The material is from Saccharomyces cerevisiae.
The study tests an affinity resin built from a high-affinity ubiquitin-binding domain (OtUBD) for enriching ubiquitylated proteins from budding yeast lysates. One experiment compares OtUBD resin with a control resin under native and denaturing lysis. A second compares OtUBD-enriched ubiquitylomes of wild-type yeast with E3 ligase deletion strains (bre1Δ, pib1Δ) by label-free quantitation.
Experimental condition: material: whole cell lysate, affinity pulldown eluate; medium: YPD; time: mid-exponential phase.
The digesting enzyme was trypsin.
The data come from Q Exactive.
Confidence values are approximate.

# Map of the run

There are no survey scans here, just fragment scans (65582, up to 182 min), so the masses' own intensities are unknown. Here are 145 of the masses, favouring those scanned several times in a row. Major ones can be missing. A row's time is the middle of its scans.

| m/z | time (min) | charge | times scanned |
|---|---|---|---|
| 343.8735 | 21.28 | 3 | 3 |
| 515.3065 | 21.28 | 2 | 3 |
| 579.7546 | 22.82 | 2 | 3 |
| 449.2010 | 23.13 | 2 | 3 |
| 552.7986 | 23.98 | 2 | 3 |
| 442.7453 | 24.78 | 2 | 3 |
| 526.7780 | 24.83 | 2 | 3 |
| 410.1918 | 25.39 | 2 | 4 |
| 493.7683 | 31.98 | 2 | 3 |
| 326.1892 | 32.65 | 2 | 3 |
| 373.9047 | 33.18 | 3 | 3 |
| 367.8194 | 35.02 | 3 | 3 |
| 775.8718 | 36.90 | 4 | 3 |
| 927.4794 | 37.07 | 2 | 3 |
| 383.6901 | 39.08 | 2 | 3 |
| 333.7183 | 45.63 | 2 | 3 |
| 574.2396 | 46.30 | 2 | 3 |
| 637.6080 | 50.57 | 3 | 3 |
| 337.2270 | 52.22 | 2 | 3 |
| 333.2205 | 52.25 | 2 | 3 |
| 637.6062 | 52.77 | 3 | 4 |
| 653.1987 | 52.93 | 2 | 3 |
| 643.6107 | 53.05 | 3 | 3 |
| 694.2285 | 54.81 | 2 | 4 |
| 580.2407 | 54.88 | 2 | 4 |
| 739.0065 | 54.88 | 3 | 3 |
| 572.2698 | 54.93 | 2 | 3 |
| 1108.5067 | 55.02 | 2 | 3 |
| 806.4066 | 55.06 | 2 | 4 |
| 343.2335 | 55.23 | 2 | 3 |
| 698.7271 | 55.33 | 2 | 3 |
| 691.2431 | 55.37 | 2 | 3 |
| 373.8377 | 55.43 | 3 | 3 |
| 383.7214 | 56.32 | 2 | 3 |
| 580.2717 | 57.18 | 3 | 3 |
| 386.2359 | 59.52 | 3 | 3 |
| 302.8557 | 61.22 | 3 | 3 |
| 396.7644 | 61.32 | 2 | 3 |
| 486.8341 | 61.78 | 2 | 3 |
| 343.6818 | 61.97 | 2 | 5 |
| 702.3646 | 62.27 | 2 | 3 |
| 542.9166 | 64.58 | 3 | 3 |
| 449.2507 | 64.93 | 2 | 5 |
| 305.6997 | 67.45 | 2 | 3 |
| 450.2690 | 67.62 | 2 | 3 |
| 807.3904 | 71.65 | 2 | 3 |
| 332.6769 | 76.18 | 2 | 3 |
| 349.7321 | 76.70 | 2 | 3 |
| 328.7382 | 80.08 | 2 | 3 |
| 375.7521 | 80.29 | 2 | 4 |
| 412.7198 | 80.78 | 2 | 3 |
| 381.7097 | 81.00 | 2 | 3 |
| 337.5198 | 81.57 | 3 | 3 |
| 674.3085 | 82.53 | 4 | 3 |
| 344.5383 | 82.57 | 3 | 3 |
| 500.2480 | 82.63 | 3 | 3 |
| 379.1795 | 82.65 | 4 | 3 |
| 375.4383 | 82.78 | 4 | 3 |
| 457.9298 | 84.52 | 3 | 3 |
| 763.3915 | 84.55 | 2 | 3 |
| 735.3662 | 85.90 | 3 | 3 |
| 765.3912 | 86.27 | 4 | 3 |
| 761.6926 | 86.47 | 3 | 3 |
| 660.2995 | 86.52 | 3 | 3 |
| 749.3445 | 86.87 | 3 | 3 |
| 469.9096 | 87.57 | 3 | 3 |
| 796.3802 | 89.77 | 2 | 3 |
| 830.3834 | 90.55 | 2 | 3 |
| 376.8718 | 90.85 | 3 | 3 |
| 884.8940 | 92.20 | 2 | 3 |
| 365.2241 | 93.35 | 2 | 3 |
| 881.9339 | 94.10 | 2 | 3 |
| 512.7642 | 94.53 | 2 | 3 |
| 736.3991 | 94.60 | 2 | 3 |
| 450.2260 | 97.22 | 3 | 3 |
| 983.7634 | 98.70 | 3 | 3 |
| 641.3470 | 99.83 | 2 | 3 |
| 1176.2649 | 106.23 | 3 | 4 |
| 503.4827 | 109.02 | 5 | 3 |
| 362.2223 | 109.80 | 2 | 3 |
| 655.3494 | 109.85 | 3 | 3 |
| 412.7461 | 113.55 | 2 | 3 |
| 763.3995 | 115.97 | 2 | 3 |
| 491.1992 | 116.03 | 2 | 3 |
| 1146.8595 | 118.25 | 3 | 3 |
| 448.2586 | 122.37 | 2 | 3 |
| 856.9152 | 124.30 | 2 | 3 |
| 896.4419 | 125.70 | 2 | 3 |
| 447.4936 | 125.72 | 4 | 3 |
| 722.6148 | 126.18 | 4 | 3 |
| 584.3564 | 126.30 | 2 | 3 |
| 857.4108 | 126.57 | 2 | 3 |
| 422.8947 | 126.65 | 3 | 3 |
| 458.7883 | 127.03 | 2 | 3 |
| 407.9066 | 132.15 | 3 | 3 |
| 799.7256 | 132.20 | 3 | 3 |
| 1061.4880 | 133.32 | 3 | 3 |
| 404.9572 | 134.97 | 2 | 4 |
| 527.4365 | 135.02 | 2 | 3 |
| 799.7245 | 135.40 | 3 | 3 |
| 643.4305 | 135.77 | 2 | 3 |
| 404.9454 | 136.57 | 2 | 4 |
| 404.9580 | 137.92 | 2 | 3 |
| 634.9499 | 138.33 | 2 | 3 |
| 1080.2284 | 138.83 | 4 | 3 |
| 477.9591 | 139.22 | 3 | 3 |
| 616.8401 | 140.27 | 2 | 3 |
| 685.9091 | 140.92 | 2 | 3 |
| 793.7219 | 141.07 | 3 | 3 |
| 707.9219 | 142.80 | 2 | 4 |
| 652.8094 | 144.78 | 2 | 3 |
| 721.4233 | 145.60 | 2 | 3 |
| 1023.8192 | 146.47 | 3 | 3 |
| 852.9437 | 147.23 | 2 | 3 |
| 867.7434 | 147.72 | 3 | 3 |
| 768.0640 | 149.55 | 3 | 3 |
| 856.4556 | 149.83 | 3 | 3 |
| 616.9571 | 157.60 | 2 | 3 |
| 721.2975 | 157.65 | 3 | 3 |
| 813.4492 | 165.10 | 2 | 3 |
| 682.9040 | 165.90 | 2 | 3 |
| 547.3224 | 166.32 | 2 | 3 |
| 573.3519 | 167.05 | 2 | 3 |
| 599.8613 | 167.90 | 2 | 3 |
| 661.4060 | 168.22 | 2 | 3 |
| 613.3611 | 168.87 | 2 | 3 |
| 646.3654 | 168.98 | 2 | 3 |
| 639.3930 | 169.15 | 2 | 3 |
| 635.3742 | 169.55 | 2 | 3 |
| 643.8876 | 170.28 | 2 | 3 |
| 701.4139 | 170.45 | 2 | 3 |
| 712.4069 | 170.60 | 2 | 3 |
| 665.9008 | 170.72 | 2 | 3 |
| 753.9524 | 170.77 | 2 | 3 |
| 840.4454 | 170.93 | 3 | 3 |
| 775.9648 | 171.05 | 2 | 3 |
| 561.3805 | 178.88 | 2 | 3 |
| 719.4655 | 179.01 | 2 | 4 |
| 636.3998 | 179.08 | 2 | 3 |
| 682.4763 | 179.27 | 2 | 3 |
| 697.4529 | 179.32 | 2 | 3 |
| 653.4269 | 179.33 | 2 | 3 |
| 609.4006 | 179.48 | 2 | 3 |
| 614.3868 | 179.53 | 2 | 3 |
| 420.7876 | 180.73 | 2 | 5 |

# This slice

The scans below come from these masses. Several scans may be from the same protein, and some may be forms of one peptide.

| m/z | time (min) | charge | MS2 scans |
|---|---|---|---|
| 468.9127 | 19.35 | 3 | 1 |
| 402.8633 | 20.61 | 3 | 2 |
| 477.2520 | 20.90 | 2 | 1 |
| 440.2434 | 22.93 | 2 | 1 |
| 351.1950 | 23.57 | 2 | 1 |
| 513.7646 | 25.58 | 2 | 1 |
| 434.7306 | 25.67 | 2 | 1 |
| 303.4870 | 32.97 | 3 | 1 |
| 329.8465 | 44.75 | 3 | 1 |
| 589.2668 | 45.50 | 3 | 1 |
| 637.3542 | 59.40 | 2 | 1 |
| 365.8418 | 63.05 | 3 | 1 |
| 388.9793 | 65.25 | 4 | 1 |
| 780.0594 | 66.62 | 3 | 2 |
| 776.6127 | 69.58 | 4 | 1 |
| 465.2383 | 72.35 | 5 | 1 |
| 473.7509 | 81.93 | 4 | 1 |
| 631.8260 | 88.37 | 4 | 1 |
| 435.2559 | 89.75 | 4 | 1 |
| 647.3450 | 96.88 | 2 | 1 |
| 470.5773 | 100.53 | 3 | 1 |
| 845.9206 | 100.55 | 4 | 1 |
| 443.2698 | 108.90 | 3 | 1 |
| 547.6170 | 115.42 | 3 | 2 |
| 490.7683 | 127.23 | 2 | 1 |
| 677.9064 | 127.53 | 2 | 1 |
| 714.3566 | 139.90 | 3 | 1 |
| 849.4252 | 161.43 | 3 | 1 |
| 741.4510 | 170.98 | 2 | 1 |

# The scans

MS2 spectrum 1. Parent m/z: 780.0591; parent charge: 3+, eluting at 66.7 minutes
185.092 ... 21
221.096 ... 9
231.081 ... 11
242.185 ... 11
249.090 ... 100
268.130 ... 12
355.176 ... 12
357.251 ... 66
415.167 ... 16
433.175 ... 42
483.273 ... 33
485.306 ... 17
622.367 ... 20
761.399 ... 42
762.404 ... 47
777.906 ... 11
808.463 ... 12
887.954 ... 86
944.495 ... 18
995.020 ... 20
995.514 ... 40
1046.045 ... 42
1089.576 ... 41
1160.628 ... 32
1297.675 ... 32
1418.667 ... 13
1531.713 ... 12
Sequences that fit:
1. M(ox)TTTIGYGSLHAGSHSVHGAPLK 99%
Marked peaks: 357.25 = y3 | 485.31 = y5 | 622.37 = y6 | 808.46 = y8 | 1089.58 = y11 | 1160.63 = y12 | 1297.68 = y13 | 777.91 = y16++ | 887.95 = y18++ | 944.50 = y19++ | 995.02 = y20++ | 249.09 = b2 | 242.19 = y2-H2O | 185.09 = b2-CH4SO | 231.08 = b2-H2O | 433.18 = b4-H2O | 221.10 = a2 | 995.51 = y20++ isotope

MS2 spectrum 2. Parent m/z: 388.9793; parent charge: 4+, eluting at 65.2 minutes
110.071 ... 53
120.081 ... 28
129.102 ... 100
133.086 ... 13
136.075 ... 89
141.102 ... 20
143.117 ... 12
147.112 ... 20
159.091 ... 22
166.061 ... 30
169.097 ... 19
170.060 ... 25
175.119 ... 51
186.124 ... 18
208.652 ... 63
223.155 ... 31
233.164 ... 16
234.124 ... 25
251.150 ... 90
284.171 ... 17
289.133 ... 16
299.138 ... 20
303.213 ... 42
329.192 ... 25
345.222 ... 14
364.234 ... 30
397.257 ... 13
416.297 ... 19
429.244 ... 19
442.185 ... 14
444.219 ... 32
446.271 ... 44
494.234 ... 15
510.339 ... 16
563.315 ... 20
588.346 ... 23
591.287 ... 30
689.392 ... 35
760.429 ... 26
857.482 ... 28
Sequences that fit:
1. IHLFGKPATGDLKR 99%
Marked peaks: 175.12 = y1 | 303.21 = y2 | 416.30 = y3 | 208.65 = y3++ | 588.35 = y5 | 689.39 = y6 | 760.43 = y7 | 857.48 = y8 | 429.24 = y8++ | 251.15 = b2 | 364.23 = b3 | 223.16 = a2 | 141.10 = int. PA-CO | 169.10 = int. PA | 186.12 = int. GK | 110.07 = imm. H | 120.08 = imm. F

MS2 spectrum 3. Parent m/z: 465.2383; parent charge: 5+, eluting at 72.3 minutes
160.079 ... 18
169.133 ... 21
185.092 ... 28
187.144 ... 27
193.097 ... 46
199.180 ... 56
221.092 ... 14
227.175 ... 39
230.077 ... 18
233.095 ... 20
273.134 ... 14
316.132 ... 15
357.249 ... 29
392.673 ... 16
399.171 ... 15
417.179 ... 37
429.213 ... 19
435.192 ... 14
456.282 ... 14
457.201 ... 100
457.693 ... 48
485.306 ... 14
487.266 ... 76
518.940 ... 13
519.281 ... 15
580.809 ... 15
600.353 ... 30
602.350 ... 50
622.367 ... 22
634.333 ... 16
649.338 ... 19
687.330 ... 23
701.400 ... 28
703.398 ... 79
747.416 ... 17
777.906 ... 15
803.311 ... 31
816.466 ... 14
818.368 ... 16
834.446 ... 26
Against scan 1, the neutral mass is about 16.00 Da lighter. The peaks in common include that scan's y3, y5, y6 and y16++. Moved by the same mass: that scan's b2 to 233.10.
Sequences that fit:
1. MTTTIGYGSLHAGSHSVHGAPLK 90%
Marked peaks: 357.25 = y3 | 485.31 = y5 | 622.37 = y6 | 580.81 = y12++ | 649.34 = y13++ | 777.91 = y16++ | 518.94 = y16+++ | 233.10 = b2 | 435.19 = b4 | 316.13 = b3-H2O | 417.18 = b4-H2O

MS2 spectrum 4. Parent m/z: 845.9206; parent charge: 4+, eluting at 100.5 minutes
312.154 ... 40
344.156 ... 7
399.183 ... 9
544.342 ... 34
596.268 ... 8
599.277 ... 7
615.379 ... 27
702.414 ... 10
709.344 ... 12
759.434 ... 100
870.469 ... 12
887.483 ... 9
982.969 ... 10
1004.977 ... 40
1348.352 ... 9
Sequences that fit:
1. SLEEHLIEDDKTHNTFVPVDSSQGSAGAVVAK 90%
Marked peaks: 544.34 = y6 | 615.38 = y7 | 702.41 = y8 | 759.43 = y9 | 887.48 = y10 | 596.27 = b5 | 709.34 = b6 | 1004.98 = b17++ | 870.47 = y10-NH3 | 312.15 = b3-H2O | 344.16 = int. QGSA | 399.18 = int. PVDS

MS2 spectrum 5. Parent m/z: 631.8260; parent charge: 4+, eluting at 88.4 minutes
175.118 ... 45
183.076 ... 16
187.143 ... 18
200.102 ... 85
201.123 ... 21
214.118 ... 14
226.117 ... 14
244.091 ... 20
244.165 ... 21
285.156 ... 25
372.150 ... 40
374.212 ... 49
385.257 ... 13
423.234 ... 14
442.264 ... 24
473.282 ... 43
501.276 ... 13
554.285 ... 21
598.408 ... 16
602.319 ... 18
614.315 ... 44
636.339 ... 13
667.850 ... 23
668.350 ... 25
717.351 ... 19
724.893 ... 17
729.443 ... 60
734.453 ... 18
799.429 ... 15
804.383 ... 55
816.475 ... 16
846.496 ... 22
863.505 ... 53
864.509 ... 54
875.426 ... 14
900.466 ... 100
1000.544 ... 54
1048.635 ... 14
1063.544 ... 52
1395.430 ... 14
Sequences that fit:
1. RAGANSQATLHINITTASDEVAQR 90%
Marked peaks: 175.12 = y1 | 374.21 = y3 | 473.28 = y4 | 602.32 = y5 | 717.35 = y6 | 804.38 = y7 | 875.43 = y8 | 554.29 = b11++ | 667.85 = b13++ | 200.10 = int. AGA | 423.23 = int. ATLH | 442.26 = int. INIT | 668.35 = b13++ isotope

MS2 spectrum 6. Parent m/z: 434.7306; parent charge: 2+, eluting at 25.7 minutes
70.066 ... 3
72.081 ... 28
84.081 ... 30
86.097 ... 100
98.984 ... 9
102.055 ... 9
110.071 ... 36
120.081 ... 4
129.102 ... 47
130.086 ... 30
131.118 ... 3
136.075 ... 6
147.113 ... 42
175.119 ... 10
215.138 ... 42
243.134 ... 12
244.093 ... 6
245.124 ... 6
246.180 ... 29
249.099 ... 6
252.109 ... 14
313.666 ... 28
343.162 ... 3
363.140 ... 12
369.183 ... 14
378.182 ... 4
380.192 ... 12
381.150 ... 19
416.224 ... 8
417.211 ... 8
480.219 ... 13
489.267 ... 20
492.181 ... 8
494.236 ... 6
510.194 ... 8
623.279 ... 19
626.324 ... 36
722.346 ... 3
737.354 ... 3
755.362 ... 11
Sequences that fit:
1. LEHNEVK 99%
Marked peaks: 147.11 = y1 | 246.18 = y2 | 489.27 = y4 | 626.32 = y5 | 313.67 = y5++ | 755.36 = y6 | 243.13 = b2 | 380.19 = b3 | 494.24 = b4 | 623.28 = b5 | 722.35 = b6 | 129.10 = y1-H2O | 130.09 = y1-NH3 | 737.35 = y6-H2O | 369.18 = y6-H2O++ | 215.14 = a2 | 244.09 = int. NE | 252.11 = int. HN | 343.16 = int. NEV | 363.14 = int. EHN-H2O | 381.15 = int. EHN | 480.22 = int. HNEV | 510.19 = int. EHNE | 72.08 = imm. V | 84.08 = imm. K-NH3 | 86.10 = imm. L/I | 102.06 = imm. E | 110.07 = imm. H

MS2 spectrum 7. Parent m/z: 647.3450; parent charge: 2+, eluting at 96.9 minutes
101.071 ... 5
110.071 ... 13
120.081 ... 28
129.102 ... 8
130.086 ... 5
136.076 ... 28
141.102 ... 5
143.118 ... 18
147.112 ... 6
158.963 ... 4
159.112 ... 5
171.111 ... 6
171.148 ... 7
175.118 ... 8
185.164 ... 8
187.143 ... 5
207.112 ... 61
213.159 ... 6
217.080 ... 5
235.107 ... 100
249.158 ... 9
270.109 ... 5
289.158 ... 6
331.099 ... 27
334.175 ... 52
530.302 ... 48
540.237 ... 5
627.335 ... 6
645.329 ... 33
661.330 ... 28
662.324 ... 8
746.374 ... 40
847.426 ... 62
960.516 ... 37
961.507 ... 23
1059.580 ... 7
Sequences that fit: unidentified

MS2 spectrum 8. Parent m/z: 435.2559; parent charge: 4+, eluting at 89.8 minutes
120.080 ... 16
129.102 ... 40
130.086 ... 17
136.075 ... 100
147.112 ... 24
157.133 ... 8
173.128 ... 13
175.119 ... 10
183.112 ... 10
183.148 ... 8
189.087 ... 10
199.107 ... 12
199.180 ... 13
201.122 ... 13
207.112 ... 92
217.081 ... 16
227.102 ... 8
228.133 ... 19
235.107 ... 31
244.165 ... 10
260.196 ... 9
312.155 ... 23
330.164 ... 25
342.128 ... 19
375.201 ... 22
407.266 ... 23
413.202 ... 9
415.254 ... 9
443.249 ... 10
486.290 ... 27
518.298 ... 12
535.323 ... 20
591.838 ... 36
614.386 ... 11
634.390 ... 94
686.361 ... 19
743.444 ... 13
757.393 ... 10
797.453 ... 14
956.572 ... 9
Sequences that fit:
1. LSELIPEDVKKPLEK 98%
Marked peaks: 147.11 = y1 | 486.29 = y4 | 614.39 = y5 | 956.57 = y8 | 591.84 = y10++ | 201.12 = b2 | 330.16 = b3 | 443.25 = b4 | 129.10 = y1-H2O | 130.09 = y1-NH3 | 183.11 = b2-H2O | 312.16 = b3-H2O | 173.13 = a2 | 415.25 = a4 | 342.13 = int. PED

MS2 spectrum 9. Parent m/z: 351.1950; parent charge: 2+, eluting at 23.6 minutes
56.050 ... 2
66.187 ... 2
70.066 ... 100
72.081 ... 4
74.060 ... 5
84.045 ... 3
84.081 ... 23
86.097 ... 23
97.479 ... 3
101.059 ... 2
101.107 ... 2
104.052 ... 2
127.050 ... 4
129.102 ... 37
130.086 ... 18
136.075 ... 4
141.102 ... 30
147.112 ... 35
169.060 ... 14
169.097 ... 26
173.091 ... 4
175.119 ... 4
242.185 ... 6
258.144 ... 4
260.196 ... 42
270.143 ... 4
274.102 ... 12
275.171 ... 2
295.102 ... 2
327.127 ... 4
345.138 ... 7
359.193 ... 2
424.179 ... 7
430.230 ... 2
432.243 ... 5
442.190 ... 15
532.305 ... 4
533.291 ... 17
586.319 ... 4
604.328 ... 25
Sequences that fit:
1. PATGDLK 98%
Marked peaks: 147.11 = y1 | 260.20 = y2 | 432.24 = y4 | 533.29 = y5 | 604.33 = y6 | 169.10 = b2 | 270.14 = b3 | 442.19 = b5 | 129.10 = y1-H2O | 130.09 = y1-NH3 | 242.19 = y2-H2O | 258.14 = y5-H2O++ | 586.32 = y6-H2O | 424.18 = b5-H2O | 141.10 = a2 | 173.09 = int. AT | 274.10 = int. TGD | 345.14 = int. ATGD | 70.07 = imm. P | 74.06 = imm. T | 84.08 = imm. K-NH3 | 86.10 = imm. L/I | 101.11 = imm. K

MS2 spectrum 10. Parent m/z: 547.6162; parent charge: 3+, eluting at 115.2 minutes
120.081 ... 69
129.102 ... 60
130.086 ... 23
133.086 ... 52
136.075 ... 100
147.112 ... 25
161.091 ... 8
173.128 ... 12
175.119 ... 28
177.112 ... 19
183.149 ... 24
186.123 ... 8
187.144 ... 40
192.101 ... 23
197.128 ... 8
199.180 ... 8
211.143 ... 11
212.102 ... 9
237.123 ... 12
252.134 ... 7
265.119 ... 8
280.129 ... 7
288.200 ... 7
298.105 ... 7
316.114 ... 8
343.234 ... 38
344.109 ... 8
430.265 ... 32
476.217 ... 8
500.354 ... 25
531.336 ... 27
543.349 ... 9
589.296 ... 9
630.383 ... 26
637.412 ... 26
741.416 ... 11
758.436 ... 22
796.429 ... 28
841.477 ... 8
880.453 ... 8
Sequences that fit:
1. YTNPLFM(ox)QSISPVK 99%
Marked peaks: 147.11 = y1 | 343.23 = y3 | 430.27 = y4 | 543.35 = y5 | 630.38 = y6 | 758.44 = y7 | 265.12 = b2 | 476.22 = b4 | 589.30 = b5 | 129.10 = y1-H2O | 130.09 = y1-NH3 | 741.42 = y7-NH3 | 841.48 = y8-CH4SO | 237.12 = a2 | 183.15 = int. PL-CO | 197.13 = int. PV | 211.14 = int. PL | 212.10 = int. NP | 120.08 = imm. F | 136.08 = imm. Y

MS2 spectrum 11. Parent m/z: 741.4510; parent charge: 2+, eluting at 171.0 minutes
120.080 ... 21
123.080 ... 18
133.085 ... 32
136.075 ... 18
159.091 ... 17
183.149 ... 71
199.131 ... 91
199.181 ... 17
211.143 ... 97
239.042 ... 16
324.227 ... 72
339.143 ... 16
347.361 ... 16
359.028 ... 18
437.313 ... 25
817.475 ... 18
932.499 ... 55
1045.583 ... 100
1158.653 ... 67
Sequences that fit:
1. IPIIIDELISSLR 90%
Marked peaks: 817.48 = y7 | 932.50 = y8 | 1045.58 = y9 | 211.14 = b2 | 324.23 = b3 | 437.31 = b4 | 183.15 = a2

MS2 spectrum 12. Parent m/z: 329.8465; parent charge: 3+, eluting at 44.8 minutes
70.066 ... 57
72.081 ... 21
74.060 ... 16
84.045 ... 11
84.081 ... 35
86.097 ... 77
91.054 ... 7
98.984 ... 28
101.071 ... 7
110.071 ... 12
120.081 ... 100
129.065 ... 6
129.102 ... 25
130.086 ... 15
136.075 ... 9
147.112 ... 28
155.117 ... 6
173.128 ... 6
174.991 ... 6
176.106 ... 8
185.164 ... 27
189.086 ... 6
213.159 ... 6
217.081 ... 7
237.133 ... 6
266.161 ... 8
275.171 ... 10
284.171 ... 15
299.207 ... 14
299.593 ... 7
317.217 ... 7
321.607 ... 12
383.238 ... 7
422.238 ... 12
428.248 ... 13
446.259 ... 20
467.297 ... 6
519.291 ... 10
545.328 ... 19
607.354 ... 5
Sequences that fit:
1. FTDQIVHK 90%
Marked peaks: 147.11 = y1 | 74.06 = y1++ | 284.17 = y2 | 383.24 = y3 | 129.10 = y1-H2O | 130.09 = y1-NH3 | 266.16 = y2-H2O | 607.35 = y5-NH3 | 185.16 = int. IV-CO | 189.09 = int. TD-CO | 213.16 = int. IV | 217.08 = int. TD | 237.13 = int. VH | 72.08 = imm. V | 84.05 = imm. Q-NH3 | 84.08 = imm. K-NH3 | 86.10 = imm. L/I | 101.07 = imm. Q | 110.07 = imm. H | 120.08 = imm. F

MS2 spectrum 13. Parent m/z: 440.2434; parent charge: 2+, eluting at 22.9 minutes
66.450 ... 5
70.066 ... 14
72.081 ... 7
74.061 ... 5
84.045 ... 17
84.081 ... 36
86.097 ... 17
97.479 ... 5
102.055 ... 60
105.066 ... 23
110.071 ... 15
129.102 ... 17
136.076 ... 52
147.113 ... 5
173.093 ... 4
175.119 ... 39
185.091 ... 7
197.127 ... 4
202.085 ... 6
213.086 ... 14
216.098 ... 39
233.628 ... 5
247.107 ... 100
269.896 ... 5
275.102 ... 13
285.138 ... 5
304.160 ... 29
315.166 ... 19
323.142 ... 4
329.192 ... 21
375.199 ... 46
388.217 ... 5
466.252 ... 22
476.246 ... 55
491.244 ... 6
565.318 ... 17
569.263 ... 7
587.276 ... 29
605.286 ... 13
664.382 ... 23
Sequences that fit:
1. SQVVHGPR 99%
Marked peaks: 175.12 = y1 | 329.19 = y3 | 466.25 = y4 | 233.63 = y4++ | 565.32 = y5 | 664.38 = y6 | 216.10 = b2 | 315.17 = b3 | 388.22 = y7-NH3++ | 70.07 = imm. P | 72.08 = imm. V | 84.05 = imm. Q-NH3 | 110.07 = imm. H

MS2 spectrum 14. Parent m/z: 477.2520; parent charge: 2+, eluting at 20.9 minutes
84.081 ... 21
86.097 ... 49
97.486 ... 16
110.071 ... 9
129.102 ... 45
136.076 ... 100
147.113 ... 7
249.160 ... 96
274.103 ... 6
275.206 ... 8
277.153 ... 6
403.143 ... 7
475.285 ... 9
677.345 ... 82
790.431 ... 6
Sequences that fit:
1. YISDAEKK 99%
Marked peaks: 147.11 = y1 | 275.21 = y2 | 475.29 = y4 | 677.35 = y6 | 790.43 = y7 | 277.15 = b2 | 129.10 = y1-H2O | 249.16 = a2 | 274.10 = int. SDA | 403.14 = int. SDAE | 84.08 = imm. K-NH3 | 86.10 = imm. L/I | 136.08 = imm. Y

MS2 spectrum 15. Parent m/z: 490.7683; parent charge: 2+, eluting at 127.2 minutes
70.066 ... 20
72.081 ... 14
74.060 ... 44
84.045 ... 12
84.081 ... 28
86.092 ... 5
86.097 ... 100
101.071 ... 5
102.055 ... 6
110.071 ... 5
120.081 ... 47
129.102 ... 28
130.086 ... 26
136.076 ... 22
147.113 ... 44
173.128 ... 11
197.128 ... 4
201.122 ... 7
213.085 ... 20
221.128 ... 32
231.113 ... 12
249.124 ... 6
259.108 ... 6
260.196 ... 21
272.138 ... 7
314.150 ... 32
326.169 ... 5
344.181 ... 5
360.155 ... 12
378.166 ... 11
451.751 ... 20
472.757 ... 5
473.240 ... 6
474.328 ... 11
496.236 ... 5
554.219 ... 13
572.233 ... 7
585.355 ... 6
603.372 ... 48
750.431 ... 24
Sequences that fit:
1. (ac)-STFETLIK 99%
Marked peaks: 147.11 = y1 | 260.20 = y2 | 474.33 = y4 | 603.37 = y5 | 378.17 = b3 | 129.10 = y1-H2O | 130.09 = y1-NH3 | 585.36 = y5-H2O | 213.09 = b2-H2O | 360.16 = b3-H2O | 102.06 = a1 | 221.13 = int. TF-CO | 231.11 = int. TF-H2O | 249.12 = int. TF | 326.17 = int. ETL-H2O | 344.18 = int. ETL | 74.06 = imm. T | 84.05 = imm. E-H2O | 84.08 = imm. K-NH3 | 86.10 = imm. L/I | 120.08 = imm. F

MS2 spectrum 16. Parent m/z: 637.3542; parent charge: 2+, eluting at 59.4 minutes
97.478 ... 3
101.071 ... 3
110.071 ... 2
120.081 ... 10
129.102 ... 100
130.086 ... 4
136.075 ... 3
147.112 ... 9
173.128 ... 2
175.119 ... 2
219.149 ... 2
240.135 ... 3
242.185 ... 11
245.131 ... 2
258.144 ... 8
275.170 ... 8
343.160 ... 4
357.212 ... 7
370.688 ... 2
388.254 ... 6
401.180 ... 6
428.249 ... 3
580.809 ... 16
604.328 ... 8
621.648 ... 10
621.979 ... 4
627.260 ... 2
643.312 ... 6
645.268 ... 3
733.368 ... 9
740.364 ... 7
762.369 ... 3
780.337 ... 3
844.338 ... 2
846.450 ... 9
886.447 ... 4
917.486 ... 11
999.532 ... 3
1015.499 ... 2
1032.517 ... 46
Sequences that fit:
1. IKDALESEIQK 99%
Marked peaks: 147.11 = y1 | 275.17 = y2 | 388.25 = y3 | 604.33 = y5 | 733.37 = y6 | 846.45 = y7 | 917.49 = y8 | 1032.52 = y9 | 580.81 = y10++ | 242.19 = b2 | 357.21 = b3 | 428.25 = b4 | 886.45 = b8 | 999.53 = b9 | 129.10 = y1-H2O | 130.09 = y1-NH3 | 258.14 = y2-NH3 | 1015.50 = y9-NH3 | 101.07 = imm. Q

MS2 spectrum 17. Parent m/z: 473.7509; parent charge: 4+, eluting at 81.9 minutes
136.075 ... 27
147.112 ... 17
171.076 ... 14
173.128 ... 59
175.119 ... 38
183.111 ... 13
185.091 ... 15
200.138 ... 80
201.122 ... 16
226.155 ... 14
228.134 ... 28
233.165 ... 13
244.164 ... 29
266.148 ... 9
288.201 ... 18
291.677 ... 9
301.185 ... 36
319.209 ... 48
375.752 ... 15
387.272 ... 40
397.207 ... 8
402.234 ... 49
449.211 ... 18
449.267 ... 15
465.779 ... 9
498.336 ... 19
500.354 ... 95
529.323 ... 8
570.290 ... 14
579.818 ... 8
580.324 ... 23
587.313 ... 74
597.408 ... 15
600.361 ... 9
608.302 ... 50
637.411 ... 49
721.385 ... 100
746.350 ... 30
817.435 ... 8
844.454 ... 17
Sequences that fit:
1. RPFKAPSLFGGM(ox)GQTGPK 99%
Marked peaks: 147.11 = y1 | 244.16 = y2 | 301.19 = y3 | 402.23 = y4 | 587.31 = y6 | 529.32 = b4 | 600.36 = b5 | 449.27 = b8++ | 579.82 = b11++ | 226.16 = y2-H2O | 570.29 = y6-NH3 | 291.68 = b5-H2O++

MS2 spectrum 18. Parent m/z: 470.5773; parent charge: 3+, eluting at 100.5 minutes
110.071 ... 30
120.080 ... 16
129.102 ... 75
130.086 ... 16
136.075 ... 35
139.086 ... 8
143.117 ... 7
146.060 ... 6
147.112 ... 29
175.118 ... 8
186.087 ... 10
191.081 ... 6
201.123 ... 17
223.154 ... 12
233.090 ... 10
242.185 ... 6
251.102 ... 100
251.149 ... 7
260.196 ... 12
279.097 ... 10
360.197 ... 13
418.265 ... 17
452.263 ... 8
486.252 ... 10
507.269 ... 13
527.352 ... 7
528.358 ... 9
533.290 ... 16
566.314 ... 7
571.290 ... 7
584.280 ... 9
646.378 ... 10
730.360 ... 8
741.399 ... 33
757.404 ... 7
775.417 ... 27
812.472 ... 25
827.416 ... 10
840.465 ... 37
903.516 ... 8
Sequences that fit:
1. DYDLKEIDSAIK 99%
Marked peaks: 147.11 = y1 | 260.20 = y2 | 418.27 = y4 | 533.29 = y5 | 646.38 = y6 | 775.42 = y7 | 903.52 = y8 | 452.26 = y8++ | 566.31 = y10++ | 279.10 = b2 | 129.10 = y1-H2O | 130.09 = y1-NH3 | 242.19 = y2-H2O | 201.12 = y4-NH3++ | 757.40 = y7-H2O | 251.10 = a2 | 486.25 = int. DLKE | 136.08 = imm. Y

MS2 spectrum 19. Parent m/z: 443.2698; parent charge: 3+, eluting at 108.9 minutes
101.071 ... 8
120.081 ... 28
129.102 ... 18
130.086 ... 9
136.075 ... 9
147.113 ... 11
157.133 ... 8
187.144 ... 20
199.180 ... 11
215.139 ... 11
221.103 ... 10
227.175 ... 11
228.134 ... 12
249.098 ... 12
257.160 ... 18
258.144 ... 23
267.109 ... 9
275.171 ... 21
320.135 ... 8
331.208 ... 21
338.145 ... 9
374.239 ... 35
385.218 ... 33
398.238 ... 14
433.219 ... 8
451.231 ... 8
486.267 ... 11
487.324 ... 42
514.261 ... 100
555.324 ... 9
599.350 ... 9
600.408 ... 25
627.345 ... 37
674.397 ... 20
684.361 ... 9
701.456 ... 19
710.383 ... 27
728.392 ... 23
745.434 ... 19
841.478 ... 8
Sequences that fit:
1. NILALQSISLQK 40%
2. TTVSINKPNLLK 15%
The evidence is split between these peptides.
Marked peaks for the first candidate: 147.11 = y1 | 275.17 = y2 | 228.13 = b2 | 129.10 = y1-H2O | 130.09 = y1-NH3 | 257.16 = y2-H2O | 258.14 = y2-NH3 | 101.07 = imm. Q

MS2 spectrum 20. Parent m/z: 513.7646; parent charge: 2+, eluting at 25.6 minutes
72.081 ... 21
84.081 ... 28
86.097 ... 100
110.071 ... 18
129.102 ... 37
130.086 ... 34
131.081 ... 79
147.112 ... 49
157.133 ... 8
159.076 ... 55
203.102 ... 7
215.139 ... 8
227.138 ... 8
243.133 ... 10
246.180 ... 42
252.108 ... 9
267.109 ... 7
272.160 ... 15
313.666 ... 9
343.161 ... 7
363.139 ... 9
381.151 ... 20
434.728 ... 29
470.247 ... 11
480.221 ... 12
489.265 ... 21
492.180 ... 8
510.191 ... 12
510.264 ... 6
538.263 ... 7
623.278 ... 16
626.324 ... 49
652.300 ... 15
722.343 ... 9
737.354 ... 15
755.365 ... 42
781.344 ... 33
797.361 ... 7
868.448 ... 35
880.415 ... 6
Compared with scan 6, the neutral mass is about 158.07 Da heavier. The peaks in common include scan 6's y1, y2, y4, y5, y5++ and y6. Moved by the same mass: scan 6's b3 to 538.26 (b5 here), b4 to 652.30 (b6 here), b5 to 781.34 (b7 here), b6 to 880.42 (b8 here).
Sequences that fit:
1. SALEHNEVK 99%
Marked peaks: 147.11 = y1 | 246.18 = y2 | 489.27 = y4 | 626.32 = y5 | 313.67 = y5++ | 755.37 = y6 | 868.45 = y7 | 434.73 = y7++ | 470.25 = y8++ | 159.08 = b2 | 272.16 = b3 | 538.26 = b5 | 652.30 = b6 | 781.34 = b7 | 880.42 = b8 | 129.10 = y1-H2O | 130.09 = y1-NH3 | 737.35 = y6-H2O | 131.08 = a2 | 510.26 = a5 | 215.14 = int. LE-CO | 243.13 = int. LE | 252.11 = int. HN | 267.11 = int. EH | 343.16 = int. NEV | 363.14 = int. EHN-H2O | 381.15 = int. EHN | 480.22 = int. HNEV | 510.19 = int. EHNE | 72.08 = imm. V | 84.08 = imm. K-NH3 | 86.10 = imm. L/I | 110.07 = imm. H

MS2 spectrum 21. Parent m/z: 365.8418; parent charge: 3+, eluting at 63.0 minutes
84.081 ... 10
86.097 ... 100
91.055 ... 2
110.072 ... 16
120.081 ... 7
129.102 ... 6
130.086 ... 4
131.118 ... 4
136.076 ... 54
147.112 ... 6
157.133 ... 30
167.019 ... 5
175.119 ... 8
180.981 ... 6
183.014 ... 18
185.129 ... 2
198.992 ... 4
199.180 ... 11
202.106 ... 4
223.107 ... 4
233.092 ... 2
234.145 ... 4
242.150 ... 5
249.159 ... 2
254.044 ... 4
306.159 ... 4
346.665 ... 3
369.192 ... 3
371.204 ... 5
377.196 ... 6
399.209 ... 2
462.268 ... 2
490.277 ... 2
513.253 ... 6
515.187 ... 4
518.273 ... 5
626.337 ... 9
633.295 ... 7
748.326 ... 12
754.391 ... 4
Sequences that fit:
1. ALYDDFHSK 99%
Marked peaks: 147.11 = y1 | 234.15 = y2 | 371.20 = y3 | 518.27 = y4 | 633.30 = y5 | 748.33 = y6 | 185.13 = b2 | 129.10 = y1-H2O | 130.09 = y1-NH3 | 157.13 = a2 | 515.19 = int. DDFH | 84.08 = imm. K-NH3 | 86.10 = imm. L/I | 110.07 = imm. H | 120.08 = imm. F | 136.08 = imm. Y

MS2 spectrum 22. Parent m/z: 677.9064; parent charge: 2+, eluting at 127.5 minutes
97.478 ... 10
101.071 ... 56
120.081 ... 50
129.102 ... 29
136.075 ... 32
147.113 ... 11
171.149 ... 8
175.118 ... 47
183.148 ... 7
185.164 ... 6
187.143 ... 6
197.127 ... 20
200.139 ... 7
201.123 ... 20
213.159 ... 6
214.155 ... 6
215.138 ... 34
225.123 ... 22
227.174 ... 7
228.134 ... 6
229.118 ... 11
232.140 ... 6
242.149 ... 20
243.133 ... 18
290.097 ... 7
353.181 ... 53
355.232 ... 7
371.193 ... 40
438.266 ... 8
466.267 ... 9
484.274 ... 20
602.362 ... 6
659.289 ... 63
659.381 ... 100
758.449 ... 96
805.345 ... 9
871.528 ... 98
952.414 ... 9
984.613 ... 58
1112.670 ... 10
Sequences that fit:
1. ELQILVGSQLVR 99%
Marked peaks: 175.12 = y1 | 602.36 = y5 | 659.38 = y6 | 758.45 = y7 | 871.53 = y8 | 984.61 = y9 | 1112.67 = y10 | 243.13 = b2 | 371.19 = b3 | 484.27 = b4 | 225.12 = b2-H2O | 353.18 = b3-H2O | 466.27 = b4-H2O | 215.14 = a2 | 185.16 = int. LV-CO | 213.16 = int. LV | 214.16 = int. LQ-CO | 227.17 = int. IL | 242.15 = int. LQ | 355.23 = int. LQI | 101.07 = imm. Q

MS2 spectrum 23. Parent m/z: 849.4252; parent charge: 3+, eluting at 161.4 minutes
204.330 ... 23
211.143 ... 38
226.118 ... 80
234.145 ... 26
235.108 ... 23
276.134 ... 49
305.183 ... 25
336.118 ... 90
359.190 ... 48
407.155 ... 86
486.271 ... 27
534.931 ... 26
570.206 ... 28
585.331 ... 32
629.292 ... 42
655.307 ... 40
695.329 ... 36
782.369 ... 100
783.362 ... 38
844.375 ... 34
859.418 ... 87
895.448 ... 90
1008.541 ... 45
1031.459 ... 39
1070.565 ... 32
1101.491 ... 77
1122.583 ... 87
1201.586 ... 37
Sequences that fit:
1. DGYAYLPQFQQLNLLSNEFASK 90%
Marked peaks: 234.15 = y2 | 305.18 = y3 | 695.33 = y6 | 782.37 = y7 | 895.45 = y8 | 1008.54 = y9 | 1122.58 = y10 | 1070.57 = y18++ | 336.12 = b3 | 407.16 = b4 | 211.14 = int. LP | 226.12 = int. PQ | 235.11 = int. YA | 276.13 = int. QF | 486.27 = int. LPQF
Probable co-eluting peptide: IGM(ox)AEEIVPLFQVAWNDAANPDK, charge 3, m/z 848.75; its peaks: 359.19 = y3 | 844.38 = y8 | 859.42 = b8 | 1101.49 = y10

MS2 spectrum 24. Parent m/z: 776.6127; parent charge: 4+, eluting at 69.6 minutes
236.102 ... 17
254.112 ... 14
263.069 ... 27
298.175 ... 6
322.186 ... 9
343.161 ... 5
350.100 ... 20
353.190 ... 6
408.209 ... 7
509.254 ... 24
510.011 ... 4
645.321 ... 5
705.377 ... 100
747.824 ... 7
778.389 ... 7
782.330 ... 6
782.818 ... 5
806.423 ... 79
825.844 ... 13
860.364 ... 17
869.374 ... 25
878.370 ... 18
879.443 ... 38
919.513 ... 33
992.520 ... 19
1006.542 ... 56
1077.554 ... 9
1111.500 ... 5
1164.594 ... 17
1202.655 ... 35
Sequences that fit:
1. HALSEDSISHTGN(deam)GSSSSPSSASLTPVTSSSK 90%
Marked peaks: 408.21 = y4 | 509.25 = y5 | 705.38 = y7 | 353.19 = y7++ | 806.42 = y8 | 919.51 = y9 | 1006.54 = y10 | 1164.59 = y12 | 322.19 = b3 | 747.82 = b15++ | 878.37 = b18++ | 782.33 = b16-H2O++ | 782.82 = b16-NH3++ | 825.84 = b17-H2O++ | 869.37 = b18-H2O++ | 298.18 = int. TPV | 343.16 = int. PSSA

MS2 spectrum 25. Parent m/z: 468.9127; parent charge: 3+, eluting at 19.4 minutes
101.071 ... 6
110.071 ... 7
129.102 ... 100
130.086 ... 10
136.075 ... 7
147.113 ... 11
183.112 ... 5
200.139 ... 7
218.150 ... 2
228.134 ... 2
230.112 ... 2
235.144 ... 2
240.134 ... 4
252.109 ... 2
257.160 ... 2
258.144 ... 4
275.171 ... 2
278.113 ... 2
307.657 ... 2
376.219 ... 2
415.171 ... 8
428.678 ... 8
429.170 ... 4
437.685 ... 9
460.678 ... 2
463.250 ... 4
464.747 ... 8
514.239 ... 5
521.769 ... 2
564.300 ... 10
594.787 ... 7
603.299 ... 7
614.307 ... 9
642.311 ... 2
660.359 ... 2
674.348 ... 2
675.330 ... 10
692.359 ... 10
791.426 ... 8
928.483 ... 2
Sequences that fit:
1. AKYNHVQTSTQK 99%
Marked peaks: 147.11 = y1 | 275.17 = y2 | 376.22 = y3 | 463.25 = y4 | 564.30 = y5 | 692.36 = y6 | 791.43 = y7 | 928.48 = y8 | 464.75 = y8++ | 521.77 = y9++ | 603.30 = y10++ | 200.14 = b2 | 614.31 = b5 | 307.66 = b5++ | 129.10 = y1-H2O | 130.09 = y1-NH3 | 257.16 = y2-H2O | 258.14 = y2-NH3 | 674.35 = y6-H2O | 675.33 = y6-NH3 | 594.79 = y10-NH3++ | 183.11 = b2-NH3 | 228.13 = int. VQ | 230.11 = int. QT | 252.11 = int. NH | 278.11 = int. YN | 415.17 = int. YNH | 514.24 = int. YNHV | 101.07 = imm. Q | 110.07 = imm. H | 136.08 = imm. Y

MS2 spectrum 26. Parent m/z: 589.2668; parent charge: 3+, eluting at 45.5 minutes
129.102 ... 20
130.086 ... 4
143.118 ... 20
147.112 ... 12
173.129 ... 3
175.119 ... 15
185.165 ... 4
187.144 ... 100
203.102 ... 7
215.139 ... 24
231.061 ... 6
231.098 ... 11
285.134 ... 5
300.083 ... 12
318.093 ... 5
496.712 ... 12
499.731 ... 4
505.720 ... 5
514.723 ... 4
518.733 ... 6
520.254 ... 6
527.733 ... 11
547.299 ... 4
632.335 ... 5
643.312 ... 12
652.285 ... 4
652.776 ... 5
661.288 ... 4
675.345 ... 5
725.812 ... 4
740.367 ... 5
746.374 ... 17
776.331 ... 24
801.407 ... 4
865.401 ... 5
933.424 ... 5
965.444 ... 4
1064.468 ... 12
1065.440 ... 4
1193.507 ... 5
Sequences that fit:
1. TLTEQEMEERENEK 99%
Marked peaks: 147.11 = y1 | 675.35 = y5 | 933.42 = y7 | 1064.47 = y8 | 1193.51 = y9 | 661.29 = y10++ | 725.81 = y11++ | 776.33 = y12++ | 215.14 = b2 | 129.10 = y1-H2O | 130.09 = y1-NH3 | 652.29 = y10-H2O++ | 652.78 = y10-NH3++ | 187.14 = a2 | 203.10 = int. TE-CO | 231.10 = int. TE

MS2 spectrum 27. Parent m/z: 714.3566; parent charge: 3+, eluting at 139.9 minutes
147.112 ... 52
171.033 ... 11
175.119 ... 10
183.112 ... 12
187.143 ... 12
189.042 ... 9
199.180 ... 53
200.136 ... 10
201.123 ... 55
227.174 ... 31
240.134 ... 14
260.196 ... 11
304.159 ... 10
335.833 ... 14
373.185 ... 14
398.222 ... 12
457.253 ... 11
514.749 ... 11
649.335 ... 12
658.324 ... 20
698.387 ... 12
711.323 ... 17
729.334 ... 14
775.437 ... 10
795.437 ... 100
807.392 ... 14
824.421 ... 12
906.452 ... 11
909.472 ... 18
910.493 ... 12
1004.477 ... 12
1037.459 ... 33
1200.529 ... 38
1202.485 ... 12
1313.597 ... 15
Sequences that fit:
1. EVEKNELFENNPFQYIK 90%
Marked peaks: 147.11 = y1 | 260.20 = y2 | 698.39 = y5 | 795.44 = y6 | 398.22 = y6++ | 909.47 = y7 | 729.33 = b6 | 711.32 = b6-H2O | 824.42 = b7-H2O | 201.12 = a2 | 373.19 = int. PFQ | 649.34 = int. PFQYI

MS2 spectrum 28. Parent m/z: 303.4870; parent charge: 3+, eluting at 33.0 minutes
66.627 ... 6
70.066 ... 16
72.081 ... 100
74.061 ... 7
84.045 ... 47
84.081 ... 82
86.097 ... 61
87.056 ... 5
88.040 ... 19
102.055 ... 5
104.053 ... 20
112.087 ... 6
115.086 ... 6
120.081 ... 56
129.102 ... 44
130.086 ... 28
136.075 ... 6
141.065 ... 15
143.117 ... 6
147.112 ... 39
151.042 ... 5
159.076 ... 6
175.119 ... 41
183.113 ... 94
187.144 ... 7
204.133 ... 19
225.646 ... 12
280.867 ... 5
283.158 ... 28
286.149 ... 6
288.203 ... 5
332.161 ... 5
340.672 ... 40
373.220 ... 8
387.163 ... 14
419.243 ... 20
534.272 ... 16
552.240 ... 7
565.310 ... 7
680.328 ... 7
Sequences that fit:
1. EVDDRFK 95%
Marked peaks: 147.11 = y1 | 74.06 = y1++ | 225.65 = y3++ | 565.31 = y4 | 283.16 = y4++ | 680.33 = y5 | 340.67 = y5++ | 129.10 = y1-H2O | 130.09 = y1-NH3 | 332.16 = y5-NH3++ | 102.06 = a1 | 387.16 = int. DDR | 72.08 = imm. V | 84.05 = imm. E-H2O | 84.08 = imm. K-NH3 | 88.04 = imm. D | 112.09 = imm. R-NH3 | 120.08 = imm. F

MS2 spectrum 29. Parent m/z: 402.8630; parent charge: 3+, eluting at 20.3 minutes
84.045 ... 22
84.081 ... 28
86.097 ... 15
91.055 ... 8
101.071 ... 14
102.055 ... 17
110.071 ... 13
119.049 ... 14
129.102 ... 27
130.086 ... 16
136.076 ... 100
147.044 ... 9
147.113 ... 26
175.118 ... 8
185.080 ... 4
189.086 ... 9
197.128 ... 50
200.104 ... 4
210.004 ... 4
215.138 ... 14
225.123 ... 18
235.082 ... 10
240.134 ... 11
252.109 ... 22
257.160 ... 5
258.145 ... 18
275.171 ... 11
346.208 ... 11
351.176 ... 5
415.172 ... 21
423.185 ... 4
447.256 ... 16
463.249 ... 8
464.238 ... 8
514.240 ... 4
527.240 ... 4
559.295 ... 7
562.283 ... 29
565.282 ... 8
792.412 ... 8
Sequences that fit:
1. YNHVQ(deam)TSTQK 40%
2. YNHVQTSTQ(deam)K 5%
The site of the modification is ambiguous.
Marked peaks for the first candidate: 147.11 = y1 | 275.17 = y2 | 463.25 = y4 | 792.41 = y7 | 415.17 = b3 | 514.24 = b4 | 129.10 = y1-H2O | 130.09 = y1-NH3 | 257.16 = y2-H2O | 258.15 = y2-NH3 | 351.18 = int. NHV | 84.05 = imm. Q-NH3 | 84.08 = imm. K-NH3 | 101.07 = imm. Q | 110.07 = imm. H | 136.08 = imm. Y

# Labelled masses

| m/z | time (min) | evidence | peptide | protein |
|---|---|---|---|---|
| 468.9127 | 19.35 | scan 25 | AKYNHVQTSTQK | MRH1 (or a close relative) |
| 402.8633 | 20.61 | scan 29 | YNHVQ(deam)TSTQK (only a guess) | MRH1 (or a close relative), if the peptide is right |
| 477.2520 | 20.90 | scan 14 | YISDAEKK | GSH2 |
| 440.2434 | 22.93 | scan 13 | SQVVHGPR | LAS17 |
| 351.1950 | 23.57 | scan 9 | PATGDLK | PHO88 |
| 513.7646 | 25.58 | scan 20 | SALEHNEVK | PHO88 |
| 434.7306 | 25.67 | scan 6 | LEHNEVK | PHO88 |
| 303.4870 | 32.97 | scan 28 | EVDDRFK | VPS35 |
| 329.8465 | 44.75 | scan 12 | FTDQIVHK | BUL1 |
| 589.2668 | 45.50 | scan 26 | TLTEQEMEERENEK | TFA1 |
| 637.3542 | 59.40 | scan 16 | IKDALESEIQK | SRP102 |
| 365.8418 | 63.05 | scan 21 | ALYDDFHSK | BUL1 |
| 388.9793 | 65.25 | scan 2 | IHLFGKPATGDLKR | PHO88 |
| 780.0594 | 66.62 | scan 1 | M(ox)TTTIGYGSLHAGSHSVHGAPLK | TKL1 |
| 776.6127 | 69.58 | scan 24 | HALSEDSISHTGN(deam)GSSSSPSSASLTPVTSSSK | BUL1 |
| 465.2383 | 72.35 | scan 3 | MTTTIGYGSLHAGSHSVHGAPLK | TKL1 |
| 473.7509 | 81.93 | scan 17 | RPFKAPSLFGGM(ox)GQTGPK | PHO88 |
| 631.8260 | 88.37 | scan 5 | RAGANSQATLHINITTASDEVAQR | TFA1 |
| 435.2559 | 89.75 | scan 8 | LSELIPEDVKKPLEK | BUL1 |
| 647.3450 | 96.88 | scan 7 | unassigned | - |
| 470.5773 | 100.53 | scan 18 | DYDLKEIDSAIK | PHO88 |
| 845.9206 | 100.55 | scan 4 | SLEEHLIEDDKTHNTFVPVDSSQGSAGAVVAK | YAP1801 |
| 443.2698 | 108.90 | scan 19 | NILALQSISLQK (only a guess) | VPS35, if the peptide is right |
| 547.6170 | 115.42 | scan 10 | YTNPLFM(ox)QSISPVK | PHO88 |
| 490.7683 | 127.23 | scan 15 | (ac)-STFETLIK | MRH1 |
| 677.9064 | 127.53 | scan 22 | ELQILVGSQLVR | VPS35 |
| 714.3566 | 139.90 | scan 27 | EVEKNELFENNPFQYIK | LRG1 |
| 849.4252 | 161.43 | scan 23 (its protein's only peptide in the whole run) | DGYAYLPQFQQLNLLSNEFASK | PRI2 (rests on one peptide) |
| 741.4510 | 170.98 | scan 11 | IPIIIDELISSLR | LRG1 |

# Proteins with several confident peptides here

- Scans 2, 6, 9, 10, 17, 18 and 20: 7 peptides of SRP-independent targeting protein 3 (PHO88, P38264). These scans cover residues 86-97 and 115-168 of its 188 residues.
- Scans 5 and 26: 2 peptides of Transcription initiation factor IIE subunit alpha (TFA1, P36100). These scans cover residues 251-274 and 342-355 of its 482 residues.
- Scans 8, 12, 21 and 24: 4 peptides of Ubiquitin ligase-binding protein BUL1 (BUL1, P48524). These scans cover residues 698-712, 771-779, 854-885 and 901-908 of its 976 residues.
- Scans 11 and 27: 2 peptides of Rho-GTPase-activating protein LRG1 (LRG1, P35688). These scans cover residues 394-410 and 754-766 of its 1017 residues.
- Scans 15 and 25: 2 peptides of Protein MRH1 (MRH1, Q12117). These scans cover residues 2-9 and 93-104 of its 320 residues. 1 of the peptides could also come from a close relative. Scan 29 may belong here too.
- Scans 22 and 28: 2 peptides of Vacuolar protein sorting-associated protein 35 (VPS35, P34110). These scans cover residues 196-207 and 934-940 of its 944 residues. Scan 19 may belong here too.